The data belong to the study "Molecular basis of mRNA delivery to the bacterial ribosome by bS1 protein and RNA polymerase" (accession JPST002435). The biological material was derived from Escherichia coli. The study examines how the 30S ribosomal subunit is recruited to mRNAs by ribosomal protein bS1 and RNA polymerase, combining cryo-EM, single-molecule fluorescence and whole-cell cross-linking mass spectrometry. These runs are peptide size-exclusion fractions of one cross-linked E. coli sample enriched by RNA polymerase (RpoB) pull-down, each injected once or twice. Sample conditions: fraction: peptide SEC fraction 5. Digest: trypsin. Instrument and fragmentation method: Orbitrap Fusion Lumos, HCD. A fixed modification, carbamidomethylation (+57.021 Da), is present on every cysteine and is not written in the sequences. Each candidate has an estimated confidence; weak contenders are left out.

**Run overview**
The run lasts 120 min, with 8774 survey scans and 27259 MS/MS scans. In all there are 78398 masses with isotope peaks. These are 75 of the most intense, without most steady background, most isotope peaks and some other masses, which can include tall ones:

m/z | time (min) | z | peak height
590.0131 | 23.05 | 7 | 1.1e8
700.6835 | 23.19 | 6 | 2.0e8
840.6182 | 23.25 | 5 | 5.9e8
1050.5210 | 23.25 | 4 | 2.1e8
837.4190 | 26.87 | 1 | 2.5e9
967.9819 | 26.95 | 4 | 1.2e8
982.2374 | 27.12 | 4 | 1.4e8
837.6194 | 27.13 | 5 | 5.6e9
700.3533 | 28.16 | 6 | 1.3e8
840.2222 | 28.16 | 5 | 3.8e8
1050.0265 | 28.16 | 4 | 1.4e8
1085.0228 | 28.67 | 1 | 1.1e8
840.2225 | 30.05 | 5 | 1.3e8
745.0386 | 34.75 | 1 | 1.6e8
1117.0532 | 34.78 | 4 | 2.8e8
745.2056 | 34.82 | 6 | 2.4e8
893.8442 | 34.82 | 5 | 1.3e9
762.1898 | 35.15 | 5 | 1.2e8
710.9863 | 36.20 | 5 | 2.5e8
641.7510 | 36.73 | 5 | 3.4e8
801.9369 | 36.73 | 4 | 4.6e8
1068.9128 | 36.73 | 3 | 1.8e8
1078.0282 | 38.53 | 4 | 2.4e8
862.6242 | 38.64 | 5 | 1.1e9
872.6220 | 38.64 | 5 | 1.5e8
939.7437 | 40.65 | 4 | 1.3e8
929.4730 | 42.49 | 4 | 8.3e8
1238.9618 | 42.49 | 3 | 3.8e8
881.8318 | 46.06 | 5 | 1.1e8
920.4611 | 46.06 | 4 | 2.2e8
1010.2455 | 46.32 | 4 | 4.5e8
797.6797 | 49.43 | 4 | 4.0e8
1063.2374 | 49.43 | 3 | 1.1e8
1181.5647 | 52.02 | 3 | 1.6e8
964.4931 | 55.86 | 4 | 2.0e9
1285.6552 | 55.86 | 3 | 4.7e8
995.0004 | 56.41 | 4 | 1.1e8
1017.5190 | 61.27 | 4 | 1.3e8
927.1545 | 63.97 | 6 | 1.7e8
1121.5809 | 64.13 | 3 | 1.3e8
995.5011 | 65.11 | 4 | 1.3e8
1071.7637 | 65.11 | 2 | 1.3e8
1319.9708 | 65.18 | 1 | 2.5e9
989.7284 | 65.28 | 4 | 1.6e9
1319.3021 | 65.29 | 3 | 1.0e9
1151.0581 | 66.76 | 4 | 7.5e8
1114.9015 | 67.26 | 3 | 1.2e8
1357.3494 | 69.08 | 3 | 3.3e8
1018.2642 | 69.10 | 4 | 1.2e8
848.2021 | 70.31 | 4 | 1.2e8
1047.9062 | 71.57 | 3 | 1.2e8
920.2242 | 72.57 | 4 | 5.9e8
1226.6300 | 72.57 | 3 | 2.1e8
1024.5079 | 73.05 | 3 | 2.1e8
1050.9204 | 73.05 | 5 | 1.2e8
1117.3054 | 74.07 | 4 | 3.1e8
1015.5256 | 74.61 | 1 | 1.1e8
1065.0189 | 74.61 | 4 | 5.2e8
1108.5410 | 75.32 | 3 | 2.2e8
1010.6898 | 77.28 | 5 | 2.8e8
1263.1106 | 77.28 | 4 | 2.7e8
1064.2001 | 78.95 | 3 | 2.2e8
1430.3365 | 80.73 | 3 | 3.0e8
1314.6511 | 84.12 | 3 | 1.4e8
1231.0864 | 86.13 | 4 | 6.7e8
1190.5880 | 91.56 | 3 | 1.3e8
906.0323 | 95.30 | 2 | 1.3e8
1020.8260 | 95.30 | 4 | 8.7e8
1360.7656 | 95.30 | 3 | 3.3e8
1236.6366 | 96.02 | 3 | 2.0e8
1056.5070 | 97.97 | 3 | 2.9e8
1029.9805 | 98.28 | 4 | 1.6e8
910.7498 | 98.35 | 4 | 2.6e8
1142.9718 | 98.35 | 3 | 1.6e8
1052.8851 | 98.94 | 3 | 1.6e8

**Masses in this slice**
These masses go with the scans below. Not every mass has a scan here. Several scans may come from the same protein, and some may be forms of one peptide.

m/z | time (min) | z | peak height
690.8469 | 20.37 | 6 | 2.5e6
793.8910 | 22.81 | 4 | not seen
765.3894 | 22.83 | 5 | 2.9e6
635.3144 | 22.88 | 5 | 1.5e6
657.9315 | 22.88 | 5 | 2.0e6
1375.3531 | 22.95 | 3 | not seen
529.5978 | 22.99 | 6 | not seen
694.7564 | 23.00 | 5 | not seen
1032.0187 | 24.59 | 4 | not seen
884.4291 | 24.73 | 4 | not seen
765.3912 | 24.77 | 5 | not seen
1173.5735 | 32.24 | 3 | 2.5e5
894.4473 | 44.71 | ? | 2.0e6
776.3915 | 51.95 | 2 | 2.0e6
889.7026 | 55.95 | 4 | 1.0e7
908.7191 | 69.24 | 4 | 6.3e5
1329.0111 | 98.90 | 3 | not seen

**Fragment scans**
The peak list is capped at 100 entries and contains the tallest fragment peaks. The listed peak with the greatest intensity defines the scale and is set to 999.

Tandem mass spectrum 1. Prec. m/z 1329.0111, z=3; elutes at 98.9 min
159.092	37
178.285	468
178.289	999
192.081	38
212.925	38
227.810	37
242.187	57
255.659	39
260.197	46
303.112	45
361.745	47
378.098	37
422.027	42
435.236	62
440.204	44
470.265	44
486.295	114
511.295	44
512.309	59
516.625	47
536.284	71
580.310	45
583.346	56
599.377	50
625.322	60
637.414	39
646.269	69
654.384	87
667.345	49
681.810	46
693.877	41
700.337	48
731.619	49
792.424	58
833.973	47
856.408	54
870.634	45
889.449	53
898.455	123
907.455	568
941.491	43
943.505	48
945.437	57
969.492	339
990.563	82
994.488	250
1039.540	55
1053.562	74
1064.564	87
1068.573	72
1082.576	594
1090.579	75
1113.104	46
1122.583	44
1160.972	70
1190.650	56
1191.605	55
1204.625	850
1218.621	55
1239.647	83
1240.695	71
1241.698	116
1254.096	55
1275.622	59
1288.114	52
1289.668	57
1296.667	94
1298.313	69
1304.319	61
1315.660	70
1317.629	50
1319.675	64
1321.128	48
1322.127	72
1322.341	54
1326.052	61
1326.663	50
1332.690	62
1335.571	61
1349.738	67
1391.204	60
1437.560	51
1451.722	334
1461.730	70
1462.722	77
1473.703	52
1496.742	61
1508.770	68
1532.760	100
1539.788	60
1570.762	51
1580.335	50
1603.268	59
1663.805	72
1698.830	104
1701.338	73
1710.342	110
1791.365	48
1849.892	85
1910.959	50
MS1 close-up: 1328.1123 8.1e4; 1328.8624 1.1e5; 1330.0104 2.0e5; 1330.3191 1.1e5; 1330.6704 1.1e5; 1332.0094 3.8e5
Possible sequences: not identified
A peptide near this m/z would explain some peaks: GDLLLAADEALPAVQSASVDVVWMAEQPLSPGQSYDIK (3+), giving y2 260.197, b5 512.309, b6 583.346, y5 625.322, b7 654.384, b9 898.455, y8 907.455, b10 969.492, y9 994.488, b11 1082.576, y11 1204.625, b14 1349.738, y13 1461.730, y14 1532.760, y15 1663.805

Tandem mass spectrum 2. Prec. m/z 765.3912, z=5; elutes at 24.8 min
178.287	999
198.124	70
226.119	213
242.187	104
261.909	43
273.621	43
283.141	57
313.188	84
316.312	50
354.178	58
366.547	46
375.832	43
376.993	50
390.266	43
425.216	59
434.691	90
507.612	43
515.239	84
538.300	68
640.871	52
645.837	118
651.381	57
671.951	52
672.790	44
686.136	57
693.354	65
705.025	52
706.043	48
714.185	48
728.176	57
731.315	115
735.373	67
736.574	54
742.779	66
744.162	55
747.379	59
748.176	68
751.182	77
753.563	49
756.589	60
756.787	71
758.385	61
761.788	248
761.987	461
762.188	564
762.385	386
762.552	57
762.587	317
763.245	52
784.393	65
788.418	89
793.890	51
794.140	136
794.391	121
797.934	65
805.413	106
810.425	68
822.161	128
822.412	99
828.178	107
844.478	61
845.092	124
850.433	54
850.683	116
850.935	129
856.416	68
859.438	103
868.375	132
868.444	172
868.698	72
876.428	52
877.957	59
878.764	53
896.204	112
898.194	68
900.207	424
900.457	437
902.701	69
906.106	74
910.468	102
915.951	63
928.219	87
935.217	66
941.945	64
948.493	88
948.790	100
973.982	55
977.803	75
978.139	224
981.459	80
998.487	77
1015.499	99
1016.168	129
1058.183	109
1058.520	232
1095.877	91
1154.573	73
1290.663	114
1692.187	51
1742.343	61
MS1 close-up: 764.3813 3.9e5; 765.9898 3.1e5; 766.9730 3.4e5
Possible sequences:
1. PQGAAILGAISGAHHVHQMAEHYGVPVILHTDHCAK	0.99
From: Fructose-bisphosphate aldolase class 2 (fbaA, P0AB72)
Assigned peaks: a2 198.124, b2 226.119, b3 283.141, GAAI internal 313.188, b4 354.178, b5 425.216, y7^2 434.691, y4 515.239, b6 538.300, y11^2 645.837, b7 651.381, y6 731.315, prec-H2O^5 761.788, prec-NH3^5 761.987, prec-NH3^5 isotope 762.188, prec-NH3^5 2nd isotope 762.385, prec-NH3^5 3rd isotope 762.587, y14^2 805.413, b25^3 845.092, y7 868.375, y23^3 906.106, b27^3 910.468, y25^3 948.790, y17^2 973.982, y26^3 977.803, y26^3 isotope 978.139, y8 981.459, y27^3 1015.499, y29^3 1058.183, y29^3 isotope 1058.520, y30^3 1095.877, y11 1290.663

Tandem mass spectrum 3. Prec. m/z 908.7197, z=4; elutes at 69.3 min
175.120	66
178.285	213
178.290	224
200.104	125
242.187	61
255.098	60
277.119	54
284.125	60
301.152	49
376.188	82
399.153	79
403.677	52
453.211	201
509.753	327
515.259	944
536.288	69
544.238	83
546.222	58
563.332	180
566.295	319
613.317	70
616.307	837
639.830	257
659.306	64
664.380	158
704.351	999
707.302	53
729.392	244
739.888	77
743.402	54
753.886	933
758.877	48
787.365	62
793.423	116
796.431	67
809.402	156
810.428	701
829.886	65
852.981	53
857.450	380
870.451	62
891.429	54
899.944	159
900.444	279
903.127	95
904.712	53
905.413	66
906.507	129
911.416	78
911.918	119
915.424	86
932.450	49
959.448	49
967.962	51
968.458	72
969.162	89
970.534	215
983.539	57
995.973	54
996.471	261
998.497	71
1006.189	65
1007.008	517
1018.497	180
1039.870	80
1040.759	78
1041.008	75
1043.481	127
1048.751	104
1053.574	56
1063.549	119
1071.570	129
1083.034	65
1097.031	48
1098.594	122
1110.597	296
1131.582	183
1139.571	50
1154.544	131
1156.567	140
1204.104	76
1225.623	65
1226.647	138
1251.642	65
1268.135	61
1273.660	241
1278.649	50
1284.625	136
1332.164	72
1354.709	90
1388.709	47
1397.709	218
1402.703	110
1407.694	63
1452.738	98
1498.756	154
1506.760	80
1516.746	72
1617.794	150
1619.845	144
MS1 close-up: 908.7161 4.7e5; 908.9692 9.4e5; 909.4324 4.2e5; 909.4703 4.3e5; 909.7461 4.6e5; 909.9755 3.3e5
Possible sequences:
1. HVDTHSEVLIFEVIPADDFLQQQLQITPQDR	0.99
From: Mannosyl-D-glycerate transport/metabolism system repressor MngR (mngR, P13669)
Assigned peaks: y1 175.120, FE internal 277.119, PAD internal 284.125, FEV internal 376.188, PADD internal 399.153, b7^2 403.677, b4 453.211, b9^2 509.753, y4 515.259, PADDF internal 546.222, b10^2 566.295, y5 616.307, b11^2 639.830, PADDFL internal 659.306, b12^2 704.351, y6 729.392, b13^2 753.886, b14^2 810.428, y7 857.450, b8 905.413, y8 970.534, y17-NH3^2 998.497, b26^3 1006.189, y17^2 1007.008, b9 1018.497, b27^3 1039.870, y18^2 1063.549, b19^2 1083.034, y9 1098.594, b10 1131.582, b20^2 1139.571, y10 1226.647, b11 1278.649, y11 1354.709, b12 1407.694, b13 1506.760, b14 1619.845

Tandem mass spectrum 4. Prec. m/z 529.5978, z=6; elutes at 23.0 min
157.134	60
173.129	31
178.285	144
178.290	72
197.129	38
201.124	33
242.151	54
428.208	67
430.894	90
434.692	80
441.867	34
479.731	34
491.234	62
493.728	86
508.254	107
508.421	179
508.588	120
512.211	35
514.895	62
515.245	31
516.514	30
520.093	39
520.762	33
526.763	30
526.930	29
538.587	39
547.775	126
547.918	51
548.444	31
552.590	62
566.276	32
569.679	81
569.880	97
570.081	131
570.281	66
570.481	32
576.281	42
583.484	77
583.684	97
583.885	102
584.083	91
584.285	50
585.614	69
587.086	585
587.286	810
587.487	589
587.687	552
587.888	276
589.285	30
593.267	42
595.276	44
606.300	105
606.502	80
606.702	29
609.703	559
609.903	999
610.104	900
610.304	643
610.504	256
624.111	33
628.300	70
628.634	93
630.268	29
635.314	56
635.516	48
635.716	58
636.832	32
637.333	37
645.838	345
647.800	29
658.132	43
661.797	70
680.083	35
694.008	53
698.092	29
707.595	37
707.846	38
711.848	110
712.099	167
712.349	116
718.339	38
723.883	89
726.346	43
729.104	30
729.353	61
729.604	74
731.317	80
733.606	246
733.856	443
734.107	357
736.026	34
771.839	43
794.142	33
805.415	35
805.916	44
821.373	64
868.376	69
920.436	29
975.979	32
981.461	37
Relative to scan 2, this peptide measures about 650.38 Da lighter. The peaks in common include scan 2's y4, y6, y7, y7^2, y8, y11^2 and y14^2. Moved by the same mass, divided by the ion's charge: that scan's b25^3 to 628.300 (b18^3 here).
Possible sequences:
1. GAISGAHHVHQMAEHYGVPVILHTDHCAK	0.90
From: Fructose-bisphosphate aldolase class 2 (fbaA, P0AB72)
Assigned peaks: y2-NH3 201.124, b3 242.151, y11^3 430.894, y7^2 434.692, y8^2 491.234, y27^6 508.254, y27^6 isotope 508.421, y27^6 2nd isotope 508.588, y4 515.245, y28^6 520.093, prec-NH3^6 526.763, prec-NH3^6 isotope 526.930, y9^2 547.775, b17^3 595.276, b18^3 628.300, b18^3 isotope 628.634, y5 630.268, prec^5 635.314, prec^5 isotope 635.516, prec^5 2nd isotope 635.716, y11-H2O^2 636.832, y11-H2O^2 isotope 637.333, y11^2 645.838, y13^2 723.883, y6 731.317, y19^3 736.026, y14^2 805.415, y14^2 isotope 805.916, y7 868.376, y8 981.461

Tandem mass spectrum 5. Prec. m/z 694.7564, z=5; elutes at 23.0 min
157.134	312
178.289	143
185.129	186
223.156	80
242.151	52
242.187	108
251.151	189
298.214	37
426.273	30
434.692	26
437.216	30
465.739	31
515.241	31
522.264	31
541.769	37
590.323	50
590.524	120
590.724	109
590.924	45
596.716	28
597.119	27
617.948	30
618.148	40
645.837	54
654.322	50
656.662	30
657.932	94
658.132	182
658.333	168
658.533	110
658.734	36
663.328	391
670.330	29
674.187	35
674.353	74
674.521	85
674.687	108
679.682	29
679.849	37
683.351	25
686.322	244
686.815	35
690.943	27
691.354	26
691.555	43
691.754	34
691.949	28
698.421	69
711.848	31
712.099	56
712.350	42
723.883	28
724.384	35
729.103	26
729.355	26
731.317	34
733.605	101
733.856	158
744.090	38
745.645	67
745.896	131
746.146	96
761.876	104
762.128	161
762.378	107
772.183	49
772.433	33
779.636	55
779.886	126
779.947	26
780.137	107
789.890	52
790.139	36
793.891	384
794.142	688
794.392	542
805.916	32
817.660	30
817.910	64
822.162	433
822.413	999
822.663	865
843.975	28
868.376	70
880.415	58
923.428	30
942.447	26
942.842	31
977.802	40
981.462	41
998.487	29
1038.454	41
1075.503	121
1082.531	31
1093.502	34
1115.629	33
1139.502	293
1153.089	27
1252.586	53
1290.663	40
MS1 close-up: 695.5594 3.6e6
Against scan 4, the neutral mass is about 297.20 Da heavier. The peaks in common include that scan's y4, y6, y7, y7^2, y8, y11^2 and y13^2.
Possible sequences:
1. AILGAISGAHHVHQMAEHYGVPVILHTDHCAK	0.90
From: Fructose-bisphosphate aldolase class 2 (fbaA, P0AB72)
Assigned peaks: a2 157.134, b2 185.129, b3 298.214, b5 426.273, y7^2 434.692, y4 515.241, y11^2 645.837, y30^5 657.932, y30^5 isotope 658.132, y30^5 2nd isotope 658.333, y30^5 3rd isotope 658.533, prec-NH3^5 691.354, prec-NH3^5 isotope 691.555, prec-NH3^5 2nd isotope 691.754, prec-NH3^5 3rd isotope 691.949, y13^2 723.883, y13^2 isotope 724.384, y6 731.317, y7 868.376, y26^3 977.802, y8 981.462, y11 1290.663

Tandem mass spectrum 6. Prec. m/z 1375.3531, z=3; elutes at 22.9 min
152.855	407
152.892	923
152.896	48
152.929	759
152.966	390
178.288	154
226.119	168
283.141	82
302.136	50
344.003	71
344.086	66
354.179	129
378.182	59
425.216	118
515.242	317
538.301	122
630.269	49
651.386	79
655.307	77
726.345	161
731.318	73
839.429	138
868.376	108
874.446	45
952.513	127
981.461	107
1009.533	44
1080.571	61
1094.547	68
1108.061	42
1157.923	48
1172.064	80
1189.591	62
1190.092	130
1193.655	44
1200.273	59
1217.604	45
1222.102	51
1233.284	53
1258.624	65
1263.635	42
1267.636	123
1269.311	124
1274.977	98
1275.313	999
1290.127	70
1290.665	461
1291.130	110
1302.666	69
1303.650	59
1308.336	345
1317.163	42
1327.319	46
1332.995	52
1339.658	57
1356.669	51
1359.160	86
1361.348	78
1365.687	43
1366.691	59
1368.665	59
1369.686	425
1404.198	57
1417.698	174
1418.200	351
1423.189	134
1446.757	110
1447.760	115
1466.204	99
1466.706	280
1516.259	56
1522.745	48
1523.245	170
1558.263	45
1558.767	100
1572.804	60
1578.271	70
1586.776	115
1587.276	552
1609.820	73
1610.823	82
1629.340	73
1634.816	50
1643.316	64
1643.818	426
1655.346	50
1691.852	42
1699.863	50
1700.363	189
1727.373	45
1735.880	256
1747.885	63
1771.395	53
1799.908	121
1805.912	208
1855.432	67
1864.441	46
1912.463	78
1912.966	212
Compared with scan 2, the neutral mass is about 301.12 Da heavier. Recurring here: that scan's y4, y6, y7, y8 and y11. Shifted by that mass: that scan's b4 to 655.307 (b7 here), b5 to 726.345 (b8 here), b6 to 839.429 (b9 here), b7 to 952.513 (b10 here).
Possible sequences:
1. SDVPQGAAILGAISGAHHVHQMAEHYGVPVILHTDHCAK	0.99
From: Fructose-bisphosphate aldolase class 2 (fbaA, P0AB72)
Assigned peaks: PQG internal 283.141, b3 302.136, PQGA internal 354.179, y3 378.182, PQGAA internal 425.216, y4 515.242, PQGAAI internal 538.301, y5 630.269, b7 655.307, b8 726.345, y6 731.318, b9 839.429, y7 868.376, b10 952.513, y8 981.461, b11 1009.533, b12 1080.571, y9 1094.547, y20^2 1172.064, b24^2 1189.591, b24^2 isotope 1190.092, b13 1193.655, y36^3 1274.977, y22^2 1290.127, y11 1290.665, b26^2 1339.658, b27-H2O^2 1359.160, prec-NH3^3 1369.686, b28^2 1417.698, b28^2 isotope 1418.200, y13 1446.757, y13 isotope 1447.760, y27^2 1522.745, y27^2 isotope 1523.245, y28^2 1558.263, y28^2 isotope 1558.767, y29-NH3^2 1578.271, y29^2 1586.776, y14 1609.820, y14 isotope 1610.823, y30-NH3^2 1634.816, y30^2 1643.316, y31^2 1699.863, y31^2 isotope 1700.363, b34^2 1747.885

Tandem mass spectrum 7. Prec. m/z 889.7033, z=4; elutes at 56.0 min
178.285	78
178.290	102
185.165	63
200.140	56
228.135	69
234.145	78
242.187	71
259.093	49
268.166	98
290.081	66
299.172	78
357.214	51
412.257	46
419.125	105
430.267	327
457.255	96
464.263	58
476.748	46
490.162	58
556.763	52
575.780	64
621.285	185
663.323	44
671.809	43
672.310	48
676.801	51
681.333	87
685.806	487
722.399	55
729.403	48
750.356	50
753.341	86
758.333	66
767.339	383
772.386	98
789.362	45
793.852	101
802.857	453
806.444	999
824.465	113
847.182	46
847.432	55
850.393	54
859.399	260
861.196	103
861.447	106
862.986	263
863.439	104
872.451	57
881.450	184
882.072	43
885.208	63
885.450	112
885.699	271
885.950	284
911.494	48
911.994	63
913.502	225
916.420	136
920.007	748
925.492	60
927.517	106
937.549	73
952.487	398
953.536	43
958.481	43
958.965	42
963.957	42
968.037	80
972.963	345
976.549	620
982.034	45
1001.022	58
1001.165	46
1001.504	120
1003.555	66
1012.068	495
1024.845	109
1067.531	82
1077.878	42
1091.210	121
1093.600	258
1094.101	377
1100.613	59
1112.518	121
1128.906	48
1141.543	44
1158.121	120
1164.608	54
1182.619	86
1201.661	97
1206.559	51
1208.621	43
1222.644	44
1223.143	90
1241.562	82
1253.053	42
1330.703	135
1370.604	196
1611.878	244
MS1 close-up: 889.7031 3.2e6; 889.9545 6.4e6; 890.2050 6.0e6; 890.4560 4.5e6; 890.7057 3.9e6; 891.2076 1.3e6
Possible sequences:
1. AGASGHSISLACEEYALNLPAIETYIGHSIPVSK	0.99
From: ATP-dependent RNA helicase RhlB (rhlB, P0A8J8)
Assigned peaks: LN-CO internal 200.140, LN internal 228.135, y2 234.145, EE internal 259.093, CE internal 290.081, ALN internal 299.172, y4-H2O 412.257, CEE internal 419.125, y4 430.267, b11^2 476.748, ACEE internal 490.162, b12^2 556.763, b13^2 621.285, b8-H2O 663.323, b14-H2O^2 676.801, b8 681.333, b14^2 685.806, y13^2 722.399, y20^3 729.403, b9-H2O 750.356, b15-H2O^2 758.333, b15^2 767.339, b16-H2O^2 793.852, b16^2 802.857, y15^2 806.444, y8 824.465, b17-H2O^2 850.393, b17^2 859.399, y16^2 862.986, b10-H2O 863.439, b10 881.450, prec-H2O^4 885.208, prec-NH3^4 885.450, prec-NH3^4 isotope 885.699, prec-NH3^4 2nd isotope 885.950, y17-NH3^2 911.494, y17-NH3^2 isotope 911.994, b18^2 916.420, y17^2 920.007, y9 937.549, b11 952.487, b19-H2O^2 963.957, y18-NH3^2 968.037, b19^2 972.963, y18^2 976.549, y19-NH3^2 1003.555, y19^2 1012.068, y20^2 1093.600, y20^2 isotope 1094.101, y10 1100.613, b12 1112.518, y21^2 1158.121, y11 1201.661, y22^2 1222.644, y22^2 isotope 1223.143, b13 1241.562, y12 1330.703, b14 1370.604, y15 1611.878

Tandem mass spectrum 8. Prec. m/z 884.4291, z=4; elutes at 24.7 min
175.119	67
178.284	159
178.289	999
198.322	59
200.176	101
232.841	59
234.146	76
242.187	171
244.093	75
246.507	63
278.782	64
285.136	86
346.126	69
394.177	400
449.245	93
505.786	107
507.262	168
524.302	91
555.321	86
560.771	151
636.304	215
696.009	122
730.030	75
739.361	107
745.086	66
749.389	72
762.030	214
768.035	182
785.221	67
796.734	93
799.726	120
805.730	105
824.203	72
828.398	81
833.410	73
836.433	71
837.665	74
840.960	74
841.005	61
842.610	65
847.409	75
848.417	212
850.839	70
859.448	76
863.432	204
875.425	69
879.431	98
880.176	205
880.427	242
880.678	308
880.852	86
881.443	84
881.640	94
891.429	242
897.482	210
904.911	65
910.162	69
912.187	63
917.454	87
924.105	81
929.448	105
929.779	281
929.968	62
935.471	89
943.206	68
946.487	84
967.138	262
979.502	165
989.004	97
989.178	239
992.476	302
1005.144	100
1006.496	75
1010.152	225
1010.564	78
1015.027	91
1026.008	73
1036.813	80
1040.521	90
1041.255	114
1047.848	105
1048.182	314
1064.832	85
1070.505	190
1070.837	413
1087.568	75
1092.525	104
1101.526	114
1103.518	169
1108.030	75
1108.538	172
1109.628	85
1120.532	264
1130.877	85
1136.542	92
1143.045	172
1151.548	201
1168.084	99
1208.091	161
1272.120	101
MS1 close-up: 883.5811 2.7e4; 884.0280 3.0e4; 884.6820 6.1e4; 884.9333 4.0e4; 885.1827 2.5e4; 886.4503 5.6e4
Possible sequences:
1. HFAATGKPLFSSHM[Oxidation]IDLSEESLQENIEICSK	0.90
From: Fructose-bisphosphate aldolase class 2 (fbaA, P0AB72)
Assigned peaks: y2 234.146, b2 285.136, SEE internal 346.126, y3 394.177, y4 507.262, y9^2 560.771, y5 636.304, b19^3 696.009, y6 749.389, b21^3 768.035, b22^3 805.730, b23^3 848.417, y7 863.432, prec-NH3^4 880.176, prec-NH3^4 isotope 880.427, prec-NH3^4 2nd isotope 880.678, b24^3 891.429, b25^3 929.448, b25^3 isotope 929.779, b17^2 935.471, b26^3 967.138, y8 992.476, b27^3 1010.152, b28^3 1047.848, b28^3 isotope 1048.182, b20^2 1108.030, b20^2 isotope 1108.538, y9 1120.532, b21-NH3^2 1143.045, b21^2 1151.548, b22^2 1208.091, b23^2 1272.120

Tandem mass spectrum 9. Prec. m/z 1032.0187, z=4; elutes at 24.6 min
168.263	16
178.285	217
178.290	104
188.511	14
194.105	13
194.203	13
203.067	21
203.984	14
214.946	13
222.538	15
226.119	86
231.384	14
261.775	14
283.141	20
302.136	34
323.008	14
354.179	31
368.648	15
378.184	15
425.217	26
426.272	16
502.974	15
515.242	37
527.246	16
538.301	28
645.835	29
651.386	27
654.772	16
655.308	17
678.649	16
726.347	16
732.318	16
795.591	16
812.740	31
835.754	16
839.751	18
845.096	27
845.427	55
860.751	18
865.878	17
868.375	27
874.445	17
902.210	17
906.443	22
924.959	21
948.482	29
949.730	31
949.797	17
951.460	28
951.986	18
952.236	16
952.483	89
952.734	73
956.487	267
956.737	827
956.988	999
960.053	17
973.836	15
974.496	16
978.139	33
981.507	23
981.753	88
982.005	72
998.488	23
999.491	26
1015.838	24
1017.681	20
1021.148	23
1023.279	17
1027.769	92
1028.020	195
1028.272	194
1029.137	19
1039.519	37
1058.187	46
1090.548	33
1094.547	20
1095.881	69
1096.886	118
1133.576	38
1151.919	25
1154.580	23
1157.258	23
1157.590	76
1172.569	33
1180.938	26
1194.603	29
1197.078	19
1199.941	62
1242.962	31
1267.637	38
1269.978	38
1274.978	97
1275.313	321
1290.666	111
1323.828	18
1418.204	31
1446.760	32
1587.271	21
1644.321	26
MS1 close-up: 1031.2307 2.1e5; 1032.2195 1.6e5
Possible sequences:
1. SDVPQGAAILGAISGAHHVHQMAEHYGVPVILHTDHCAK with an M+1 precursor	0.75
2. SDVPQGAAILGAISGAHHVHQ[Deamidated]MAEHYGVPVILHTDHCAK	0.15
A deamidated peptide is hard to tell from a heavier isotope of the unmodified one.
From: Fructose-bisphosphate aldolase class 2 (fbaA, P0AB72)
Assigned peaks (top candidate): b2 203.067, b3 302.136, y3 378.184, y4 515.242, b5 527.246, y11^2 645.835, b7 655.308, b8 726.347, y7 868.375, y36^4 956.487, y36^4 isotope 956.737, y36^4 2nd isotope 956.988, y29^3 1058.187, y9 1094.547, y30^3 1095.881, y31^3 1133.576, y32^3 1157.258, y32^3 isotope 1157.590, y33^3 1180.938, y34^3 1199.941, y36^3 1274.978, y36^3 isotope 1275.313, y11 1290.666, y13 1446.760

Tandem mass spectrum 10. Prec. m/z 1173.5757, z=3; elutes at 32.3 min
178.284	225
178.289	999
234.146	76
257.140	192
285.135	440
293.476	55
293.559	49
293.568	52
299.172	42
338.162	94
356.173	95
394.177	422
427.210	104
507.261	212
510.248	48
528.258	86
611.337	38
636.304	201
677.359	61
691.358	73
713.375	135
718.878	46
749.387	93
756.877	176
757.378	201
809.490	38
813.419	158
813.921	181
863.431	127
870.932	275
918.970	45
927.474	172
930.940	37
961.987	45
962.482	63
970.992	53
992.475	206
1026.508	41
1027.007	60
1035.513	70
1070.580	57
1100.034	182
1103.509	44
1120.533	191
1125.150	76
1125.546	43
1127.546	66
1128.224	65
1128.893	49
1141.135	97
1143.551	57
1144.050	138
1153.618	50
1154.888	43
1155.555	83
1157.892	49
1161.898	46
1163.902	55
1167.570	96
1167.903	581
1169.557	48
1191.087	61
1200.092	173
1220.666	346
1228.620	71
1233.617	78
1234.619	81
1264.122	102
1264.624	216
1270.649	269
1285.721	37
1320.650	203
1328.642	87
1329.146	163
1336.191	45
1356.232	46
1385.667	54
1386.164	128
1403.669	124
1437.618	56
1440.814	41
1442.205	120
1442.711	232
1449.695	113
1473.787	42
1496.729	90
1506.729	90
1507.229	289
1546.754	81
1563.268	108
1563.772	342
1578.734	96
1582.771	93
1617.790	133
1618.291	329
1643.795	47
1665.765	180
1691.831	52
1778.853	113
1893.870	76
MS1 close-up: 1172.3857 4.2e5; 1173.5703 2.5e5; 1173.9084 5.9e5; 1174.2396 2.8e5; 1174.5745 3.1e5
Compared with scan 8, the neutral mass is about 15.98 Da lighter. Shared peaks include that scan's y2, y3, y4, y5, y6, y7, y8 and y9. Moved by the same mass, divided by the ion's charge: scan 8's b17^2 to 927.474, b20^2 to 1100.034, b21^2 to 1143.551, b22^2 to 1200.092, b23^2 to 1264.122.
Possible sequences:
1. HFAATGKPLFSSHMIDLSEESLQENIEICSK	0.99
From: Fructose-bisphosphate aldolase class 2 (fbaA, P0AB72)
Assigned peaks: y2 234.146, a2 257.140, b2 285.135, b3-H2O 338.162, b3 356.173, y3 394.177, b4 427.210, y4 507.261, b5-H2O 510.248, b5 528.258, y5 636.304, b13^2 691.358, b7 713.375, y6 749.387, b14^2 756.877, b14^2 isotope 757.378, b15^2 813.419, b15^2 isotope 813.921, y7 863.431, b16^2 870.932, b17-NH3^2 918.970, b17^2 927.474, b18-H2O^2 961.987, b18-NH3^2 962.482, b18^2 970.992, y8 992.475, b19-H2O^2 1026.508, b19-NH3^2 1027.007, b19^2 1035.513, b10 1070.580, b20^2 1100.034, y9-NH3 1103.509, y9 1120.533, b21^2 1143.551, b21^2 isotope 1144.050, prec-H2O^3 1167.570, prec-NH3^3 1167.903, b22-H2O^2 1191.087, b22^2 1200.092, y10 1233.617, y10 isotope 1234.619, b23^2 1264.122, b23^2 isotope 1264.624, y11 1320.650, b24^2 1328.642, b24^2 isotope 1329.146, b25^2 1385.667, b25^2 isotope 1386.164, y24^2 1403.669, b26^2 1442.205, b26^2 isotope 1442.711, y12 1449.695, b27^2 1506.729, b27^2 isotope 1507.229, y27^2 1546.754, b28^2 1563.268, b28^2 isotope 1563.772, y13 1578.734, y29^2 1617.790, y29^2 isotope 1618.291, y14 1665.765, y15 1778.853, y16 1893.870

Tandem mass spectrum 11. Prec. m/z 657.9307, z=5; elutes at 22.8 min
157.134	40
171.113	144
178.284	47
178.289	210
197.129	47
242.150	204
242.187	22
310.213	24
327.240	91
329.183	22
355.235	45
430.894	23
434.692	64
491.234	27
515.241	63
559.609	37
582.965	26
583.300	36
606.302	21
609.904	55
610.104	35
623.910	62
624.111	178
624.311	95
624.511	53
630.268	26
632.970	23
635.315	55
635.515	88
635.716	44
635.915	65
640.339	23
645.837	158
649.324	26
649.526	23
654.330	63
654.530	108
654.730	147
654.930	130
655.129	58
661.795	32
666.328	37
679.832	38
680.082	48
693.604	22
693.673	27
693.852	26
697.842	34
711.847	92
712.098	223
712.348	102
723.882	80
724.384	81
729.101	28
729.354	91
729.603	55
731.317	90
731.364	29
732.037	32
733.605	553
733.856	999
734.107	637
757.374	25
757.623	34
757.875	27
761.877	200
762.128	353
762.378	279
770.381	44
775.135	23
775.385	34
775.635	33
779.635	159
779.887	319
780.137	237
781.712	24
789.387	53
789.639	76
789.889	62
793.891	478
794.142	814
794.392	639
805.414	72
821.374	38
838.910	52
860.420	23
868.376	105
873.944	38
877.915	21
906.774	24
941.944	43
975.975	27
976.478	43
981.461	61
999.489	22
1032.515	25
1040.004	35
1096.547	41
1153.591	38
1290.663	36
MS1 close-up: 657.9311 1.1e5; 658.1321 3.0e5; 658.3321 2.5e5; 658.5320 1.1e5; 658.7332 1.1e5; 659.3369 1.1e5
Relative to scan 4, this peptide measures about 113.07 Da heavier. Recurring here: scan 4's y7, y7^2, y8, y8^2, y11^2, y11^3, y13^2 and y14^2. Moved by the same mass, divided by the ion's charge: that scan's b17^3 to 632.970 (b18^3 here).
Possible sequences:
1. LGAISGAHHVHQMAEHYGVPVILHTDHCAK	0.99
From: Fructose-bisphosphate aldolase class 2 (fbaA, P0AB72)
Assigned peaks: b2 171.113, b3 242.150, a4 327.240, b4 355.235, y11^3 430.894, y7^2 434.692, y8^2 491.234, y4 515.241, b16^3 559.609, y15^3 582.965, y15^3 isotope 583.300, y28^5 623.910, y28^5 isotope 624.111, y28^5 2nd isotope 624.311, y28^5 3rd isotope 624.511, y5 630.268, b18^3 632.970, y29^5 635.315, y29^5 isotope 635.515, y29^5 2nd isotope 635.716, y29^5 3rd isotope 635.915, y11^2 645.837, prec-H2O^5 654.330, prec-NH3^5 654.530, prec-NH3^5 isotope 654.730, prec-NH3^5 2nd isotope 654.930, prec-NH3^5 3rd isotope 655.129, y13^2 723.882, y13^2 isotope 724.384, y6 731.317, b21^3 731.364, b15^2 770.381, y20^3 781.712, y14^2 805.414, b16^2 838.910, y22^3 860.420, y7 868.376, y15^2 873.944, y8 981.461, b21^2 1096.547, y11 1290.663

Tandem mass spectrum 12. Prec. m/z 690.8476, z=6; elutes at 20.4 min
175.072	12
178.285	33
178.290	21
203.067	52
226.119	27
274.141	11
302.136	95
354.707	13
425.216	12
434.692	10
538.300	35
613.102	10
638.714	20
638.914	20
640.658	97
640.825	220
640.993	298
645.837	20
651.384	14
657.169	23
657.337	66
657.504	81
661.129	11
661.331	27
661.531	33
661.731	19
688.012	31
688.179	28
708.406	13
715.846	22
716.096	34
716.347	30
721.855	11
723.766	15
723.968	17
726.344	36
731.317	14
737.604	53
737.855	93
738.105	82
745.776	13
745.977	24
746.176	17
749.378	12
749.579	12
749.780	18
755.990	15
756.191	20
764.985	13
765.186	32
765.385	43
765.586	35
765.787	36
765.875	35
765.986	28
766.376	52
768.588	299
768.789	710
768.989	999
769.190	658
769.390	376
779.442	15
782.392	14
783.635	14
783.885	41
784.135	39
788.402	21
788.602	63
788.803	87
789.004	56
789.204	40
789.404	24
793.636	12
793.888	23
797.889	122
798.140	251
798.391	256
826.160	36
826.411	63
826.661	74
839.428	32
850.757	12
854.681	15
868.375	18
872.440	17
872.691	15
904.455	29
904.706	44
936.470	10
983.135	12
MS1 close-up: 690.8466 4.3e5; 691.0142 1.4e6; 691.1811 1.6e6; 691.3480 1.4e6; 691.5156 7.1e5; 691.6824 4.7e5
Against scan 6, this peptide measures about 16.00 Da heavier. The peaks in common include scan 6's b3, b8, b9, y6 and y7.
Possible sequences:
1. SDVPQGAAILGAISGAHHVHQM[Oxidation]AEHYGVPVILHTDHCAK	0.60
From: Fructose-bisphosphate aldolase class 2 (fbaA, P0AB72), if the peptide is right
Assigned peaks: a2 175.072, b2 203.067, a3 274.141, b3 302.136, y7^2 434.692, y36^6 640.658, y36^6 isotope 640.825, y36^6 2nd isotope 640.993, y11^2 645.837, y37^6 657.169, y37^6 isotope 657.337, y37^6 2nd isotope 657.504, prec-NH3^6 688.012, prec-NH3^6 isotope 688.179, b8 726.344, y6 731.317, b9 839.428, y7 868.375

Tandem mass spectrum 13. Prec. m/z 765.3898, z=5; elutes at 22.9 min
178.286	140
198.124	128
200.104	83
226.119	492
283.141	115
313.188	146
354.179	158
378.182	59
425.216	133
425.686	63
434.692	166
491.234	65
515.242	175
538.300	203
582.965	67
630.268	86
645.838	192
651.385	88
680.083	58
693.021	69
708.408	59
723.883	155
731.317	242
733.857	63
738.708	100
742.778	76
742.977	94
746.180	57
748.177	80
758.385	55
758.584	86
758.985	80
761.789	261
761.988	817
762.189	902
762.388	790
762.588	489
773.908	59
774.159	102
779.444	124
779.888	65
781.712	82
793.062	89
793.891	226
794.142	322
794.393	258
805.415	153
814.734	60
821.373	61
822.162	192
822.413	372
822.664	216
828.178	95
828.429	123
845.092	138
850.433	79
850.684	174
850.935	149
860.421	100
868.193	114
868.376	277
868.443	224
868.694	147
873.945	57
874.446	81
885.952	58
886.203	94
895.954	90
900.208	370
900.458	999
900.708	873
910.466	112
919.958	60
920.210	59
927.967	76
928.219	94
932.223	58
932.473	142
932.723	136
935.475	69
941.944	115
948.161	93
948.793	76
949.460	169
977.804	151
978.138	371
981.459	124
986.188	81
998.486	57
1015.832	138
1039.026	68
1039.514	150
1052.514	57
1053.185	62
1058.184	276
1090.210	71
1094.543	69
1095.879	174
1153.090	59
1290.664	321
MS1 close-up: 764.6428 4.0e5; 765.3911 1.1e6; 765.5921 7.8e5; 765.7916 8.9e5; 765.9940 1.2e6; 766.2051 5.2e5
Same precursor as scan 2, but 2 min earlier. Shared peaks include that scan's y8, y11, y11^2, y14^2, y25^3, y26^3, y29^3 and y30^3.
Possible sequences:
1. PQGAAILGAISGAHHVHQMAEHYGVPVILHTDHCAK	0.99
From: Fructose-bisphosphate aldolase class 2 (fbaA, P0AB72)
Assigned peaks: a2 198.124, GAA internal 200.104, b2 226.119, b3 283.141, GAAI internal 313.188, b4 354.179, y3 378.182, b5 425.216, y7-H2O^2 425.686, y7^2 434.692, y8^2 491.234, y4 515.242, b6 538.300, y15^3 582.965, y5 630.268, y11^2 645.838, b7 651.385, b21^3 693.021, b8 708.408, y13^2 723.883, y6 731.317, b22^3 738.708, prec-H2O^5 761.789, prec-NH3^5 761.988, prec-NH3^5 isotope 762.189, prec-NH3^5 2nd isotope 762.388, prec-NH3^5 3rd isotope 762.588, b9 779.444, y20^3 781.712, b23^3 793.062, y14^2 805.415, y21^3 814.734, b25^3 845.092, y22^3 860.421, y7 868.376, y15^2 873.945, y15^2 isotope 874.446, b27^3 910.466, b28^3 948.161, y25^3 948.793, y26^3 977.804, y26^3 isotope 978.138, y8 981.459, b21^2 1039.026, y18^2 1039.514, y29^3 1058.184, y9 1094.543, y30^3 1095.879, y11 1290.664

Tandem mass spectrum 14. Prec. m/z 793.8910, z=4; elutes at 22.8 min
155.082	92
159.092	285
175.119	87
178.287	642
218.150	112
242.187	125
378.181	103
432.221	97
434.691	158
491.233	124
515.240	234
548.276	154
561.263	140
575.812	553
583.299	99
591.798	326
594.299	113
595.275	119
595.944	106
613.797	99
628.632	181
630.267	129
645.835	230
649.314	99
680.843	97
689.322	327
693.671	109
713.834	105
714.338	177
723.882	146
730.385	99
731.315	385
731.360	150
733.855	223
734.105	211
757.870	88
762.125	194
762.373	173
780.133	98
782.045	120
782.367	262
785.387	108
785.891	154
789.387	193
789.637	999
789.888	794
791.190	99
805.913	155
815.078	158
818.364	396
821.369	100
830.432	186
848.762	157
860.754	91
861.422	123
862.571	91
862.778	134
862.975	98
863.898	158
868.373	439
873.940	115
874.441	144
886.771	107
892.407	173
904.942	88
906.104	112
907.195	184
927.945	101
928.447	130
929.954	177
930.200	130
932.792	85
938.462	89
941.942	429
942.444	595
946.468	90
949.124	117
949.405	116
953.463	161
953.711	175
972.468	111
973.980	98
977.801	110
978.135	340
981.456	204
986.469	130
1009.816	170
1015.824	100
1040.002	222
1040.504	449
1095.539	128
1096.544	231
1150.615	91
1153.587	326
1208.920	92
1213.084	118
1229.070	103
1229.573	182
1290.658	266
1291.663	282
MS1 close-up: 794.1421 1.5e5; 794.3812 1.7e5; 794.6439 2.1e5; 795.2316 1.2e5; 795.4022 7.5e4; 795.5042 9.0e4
Same neutral mass as scan 4, at another charge and at about the same time. The peaks in common include that scan's y5, y6, y7, y7^2, y8, y8^2, y11^2 and y13^2.
Possible sequences:
1. GAISGAHHVHQMAEHYGVPVILHTDHCAK	0.99
From: Fructose-bisphosphate aldolase class 2 (fbaA, P0AB72)
Assigned peaks: y2 218.150, y3 378.181, y7^2 434.691, y8^2 491.233, y4 515.240, b11^2 548.276, b7 594.299, b17^3 595.275, b12^2 613.797, y5 630.267, y11^2 645.835, b13^2 649.314, b20^3 693.671, b14^2 713.834, b14^2 isotope 714.338, y13^2 723.882, y6 731.315, b8 731.360, b15^2 782.367, prec-H2O^4 789.387, prec-NH3^4 789.637, prec-NH3^4 isotope 789.888, b9 830.432, b16^2 863.898, y7 868.373, y15^2 873.940, y15^2 isotope 874.441, b25^3 886.771, b17^2 892.407, y23^3 906.104, y16-NH3^2 929.954, y16^2 938.462, b18^2 941.942, b18^2 isotope 942.444, y17^2 973.980, y26^3 977.801, y26^3 isotope 978.135, y8 981.456, b20^2 1040.002, b20^2 isotope 1040.504, b11 1095.539, b21^2 1096.544, y11 1290.658, y11 isotope 1291.663

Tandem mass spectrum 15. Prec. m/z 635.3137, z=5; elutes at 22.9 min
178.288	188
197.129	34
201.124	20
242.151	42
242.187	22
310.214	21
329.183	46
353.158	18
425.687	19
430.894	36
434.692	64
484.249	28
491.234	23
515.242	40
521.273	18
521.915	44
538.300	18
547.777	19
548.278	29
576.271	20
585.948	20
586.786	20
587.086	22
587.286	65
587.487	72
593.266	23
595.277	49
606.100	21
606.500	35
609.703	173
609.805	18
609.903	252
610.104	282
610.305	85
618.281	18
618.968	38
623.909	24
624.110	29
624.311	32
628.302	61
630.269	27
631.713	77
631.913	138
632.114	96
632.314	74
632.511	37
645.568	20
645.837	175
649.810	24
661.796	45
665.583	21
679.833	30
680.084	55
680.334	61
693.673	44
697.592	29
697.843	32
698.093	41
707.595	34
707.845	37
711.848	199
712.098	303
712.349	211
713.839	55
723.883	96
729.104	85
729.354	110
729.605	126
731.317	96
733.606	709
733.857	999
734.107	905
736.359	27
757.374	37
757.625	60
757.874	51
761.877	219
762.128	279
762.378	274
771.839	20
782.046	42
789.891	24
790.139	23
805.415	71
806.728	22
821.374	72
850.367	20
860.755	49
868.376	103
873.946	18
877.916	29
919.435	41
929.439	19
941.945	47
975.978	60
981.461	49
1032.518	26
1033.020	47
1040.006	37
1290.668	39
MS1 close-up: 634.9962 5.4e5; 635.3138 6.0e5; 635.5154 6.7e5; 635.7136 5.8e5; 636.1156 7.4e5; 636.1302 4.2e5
Same neutral mass as scan 14, at another charge and at about the same time. Shared peaks include scan 14's y7, y7^2, y8, y8^2, y11, y11^2, y13^2 and y15^2.
Possible sequences:
1. GAISGAHHVHQMAEHYGVPVILHTDHCAK	0.99
From: Fructose-bisphosphate aldolase class 2 (fbaA, P0AB72)
Assigned peaks: y2-NH3 201.124, b3 242.151, b4 329.183, y7-H2O^2 425.687, y11^3 430.894, y7^2 434.692, b10^2 484.249, y8^2 491.234, y4 515.242, b15^3 521.915, y9^2 547.777, b11^2 548.278, b16^3 576.271, y26^5 587.086, y26^5 isotope 587.286, y26^5 2nd isotope 587.487, b17^3 595.277, y27^5 609.703, y27^5 isotope 609.903, y27^5 2nd isotope 610.104, y27^5 3rd isotope 610.305, y28^5 623.909, y28^5 isotope 624.110, y28^5 2nd isotope 624.311, b18^3 628.302, y5 630.269, prec-H2O^5 631.713, prec-NH3^5 631.913, prec-NH3^5 isotope 632.114, prec-NH3^5 2nd isotope 632.314, prec-NH3^5 3rd isotope 632.511, y11^2 645.837, b20^3 693.673, b14^2 713.839, y13^2 723.883, y6 731.317, y14^2 805.415, y7-H2O 850.367, y7 868.376, y15^2 873.946, b18^2 941.945, y8 981.461, b20^2 1040.006, y11 1290.668

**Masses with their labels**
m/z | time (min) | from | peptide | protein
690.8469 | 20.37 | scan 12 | SDVPQGAAILGAISGAHHVHQM[Oxidation]AEHYGVPVILHTDHCAK (uncertain) | fbaA, if the peptide is right
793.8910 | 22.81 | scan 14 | GAISGAHHVHQMAEHYGVPVILHTDHCAK | fbaA
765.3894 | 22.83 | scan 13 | PQGAAILGAISGAHHVHQMAEHYGVPVILHTDHCAK | fbaA
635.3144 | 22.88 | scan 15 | GAISGAHHVHQMAEHYGVPVILHTDHCAK | fbaA
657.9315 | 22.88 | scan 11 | LGAISGAHHVHQMAEHYGVPVILHTDHCAK | fbaA
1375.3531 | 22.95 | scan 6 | SDVPQGAAILGAISGAHHVHQMAEHYGVPVILHTDHCAK | fbaA
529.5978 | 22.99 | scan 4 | GAISGAHHVHQMAEHYGVPVILHTDHCAK | fbaA
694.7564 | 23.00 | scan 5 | AILGAISGAHHVHQMAEHYGVPVILHTDHCAK | fbaA
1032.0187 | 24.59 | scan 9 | SDVPQGAAILGAISGAHHVHQMAEHYGVPVILHTDHCAK with an M+1 precursor (uncertain) | fbaA
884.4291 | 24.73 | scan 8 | HFAATGKPLFSSHM[Oxidation]IDLSEESLQENIEICSK | fbaA
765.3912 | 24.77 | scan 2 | PQGAAILGAISGAHHVHQMAEHYGVPVILHTDHCAK | fbaA
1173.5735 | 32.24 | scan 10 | HFAATGKPLFSSHMIDLSEESLQENIEICSK | fbaA
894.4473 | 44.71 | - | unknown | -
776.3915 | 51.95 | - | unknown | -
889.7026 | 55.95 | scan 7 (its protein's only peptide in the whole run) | AGASGHSISLACEEYALNLPAIETYIGHSIPVSK | rhlB (rests on one peptide)
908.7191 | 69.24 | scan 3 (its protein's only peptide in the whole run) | HVDTHSEVLIFEVIPADDFLQQQLQITPQDR | mngR (rests on one peptide)
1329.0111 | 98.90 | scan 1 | unknown | -

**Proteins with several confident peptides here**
- Scans 2, 4, 5, 6, 8, 9, 10, 11, 13, 14 and 15: 6 peptides of Fructose-bisphosphate aldolase class 2 (fbaA, P0AB72). These scans cover residues 76-114 and 130-160 of its 359 residues. Scan 12 may belong here too.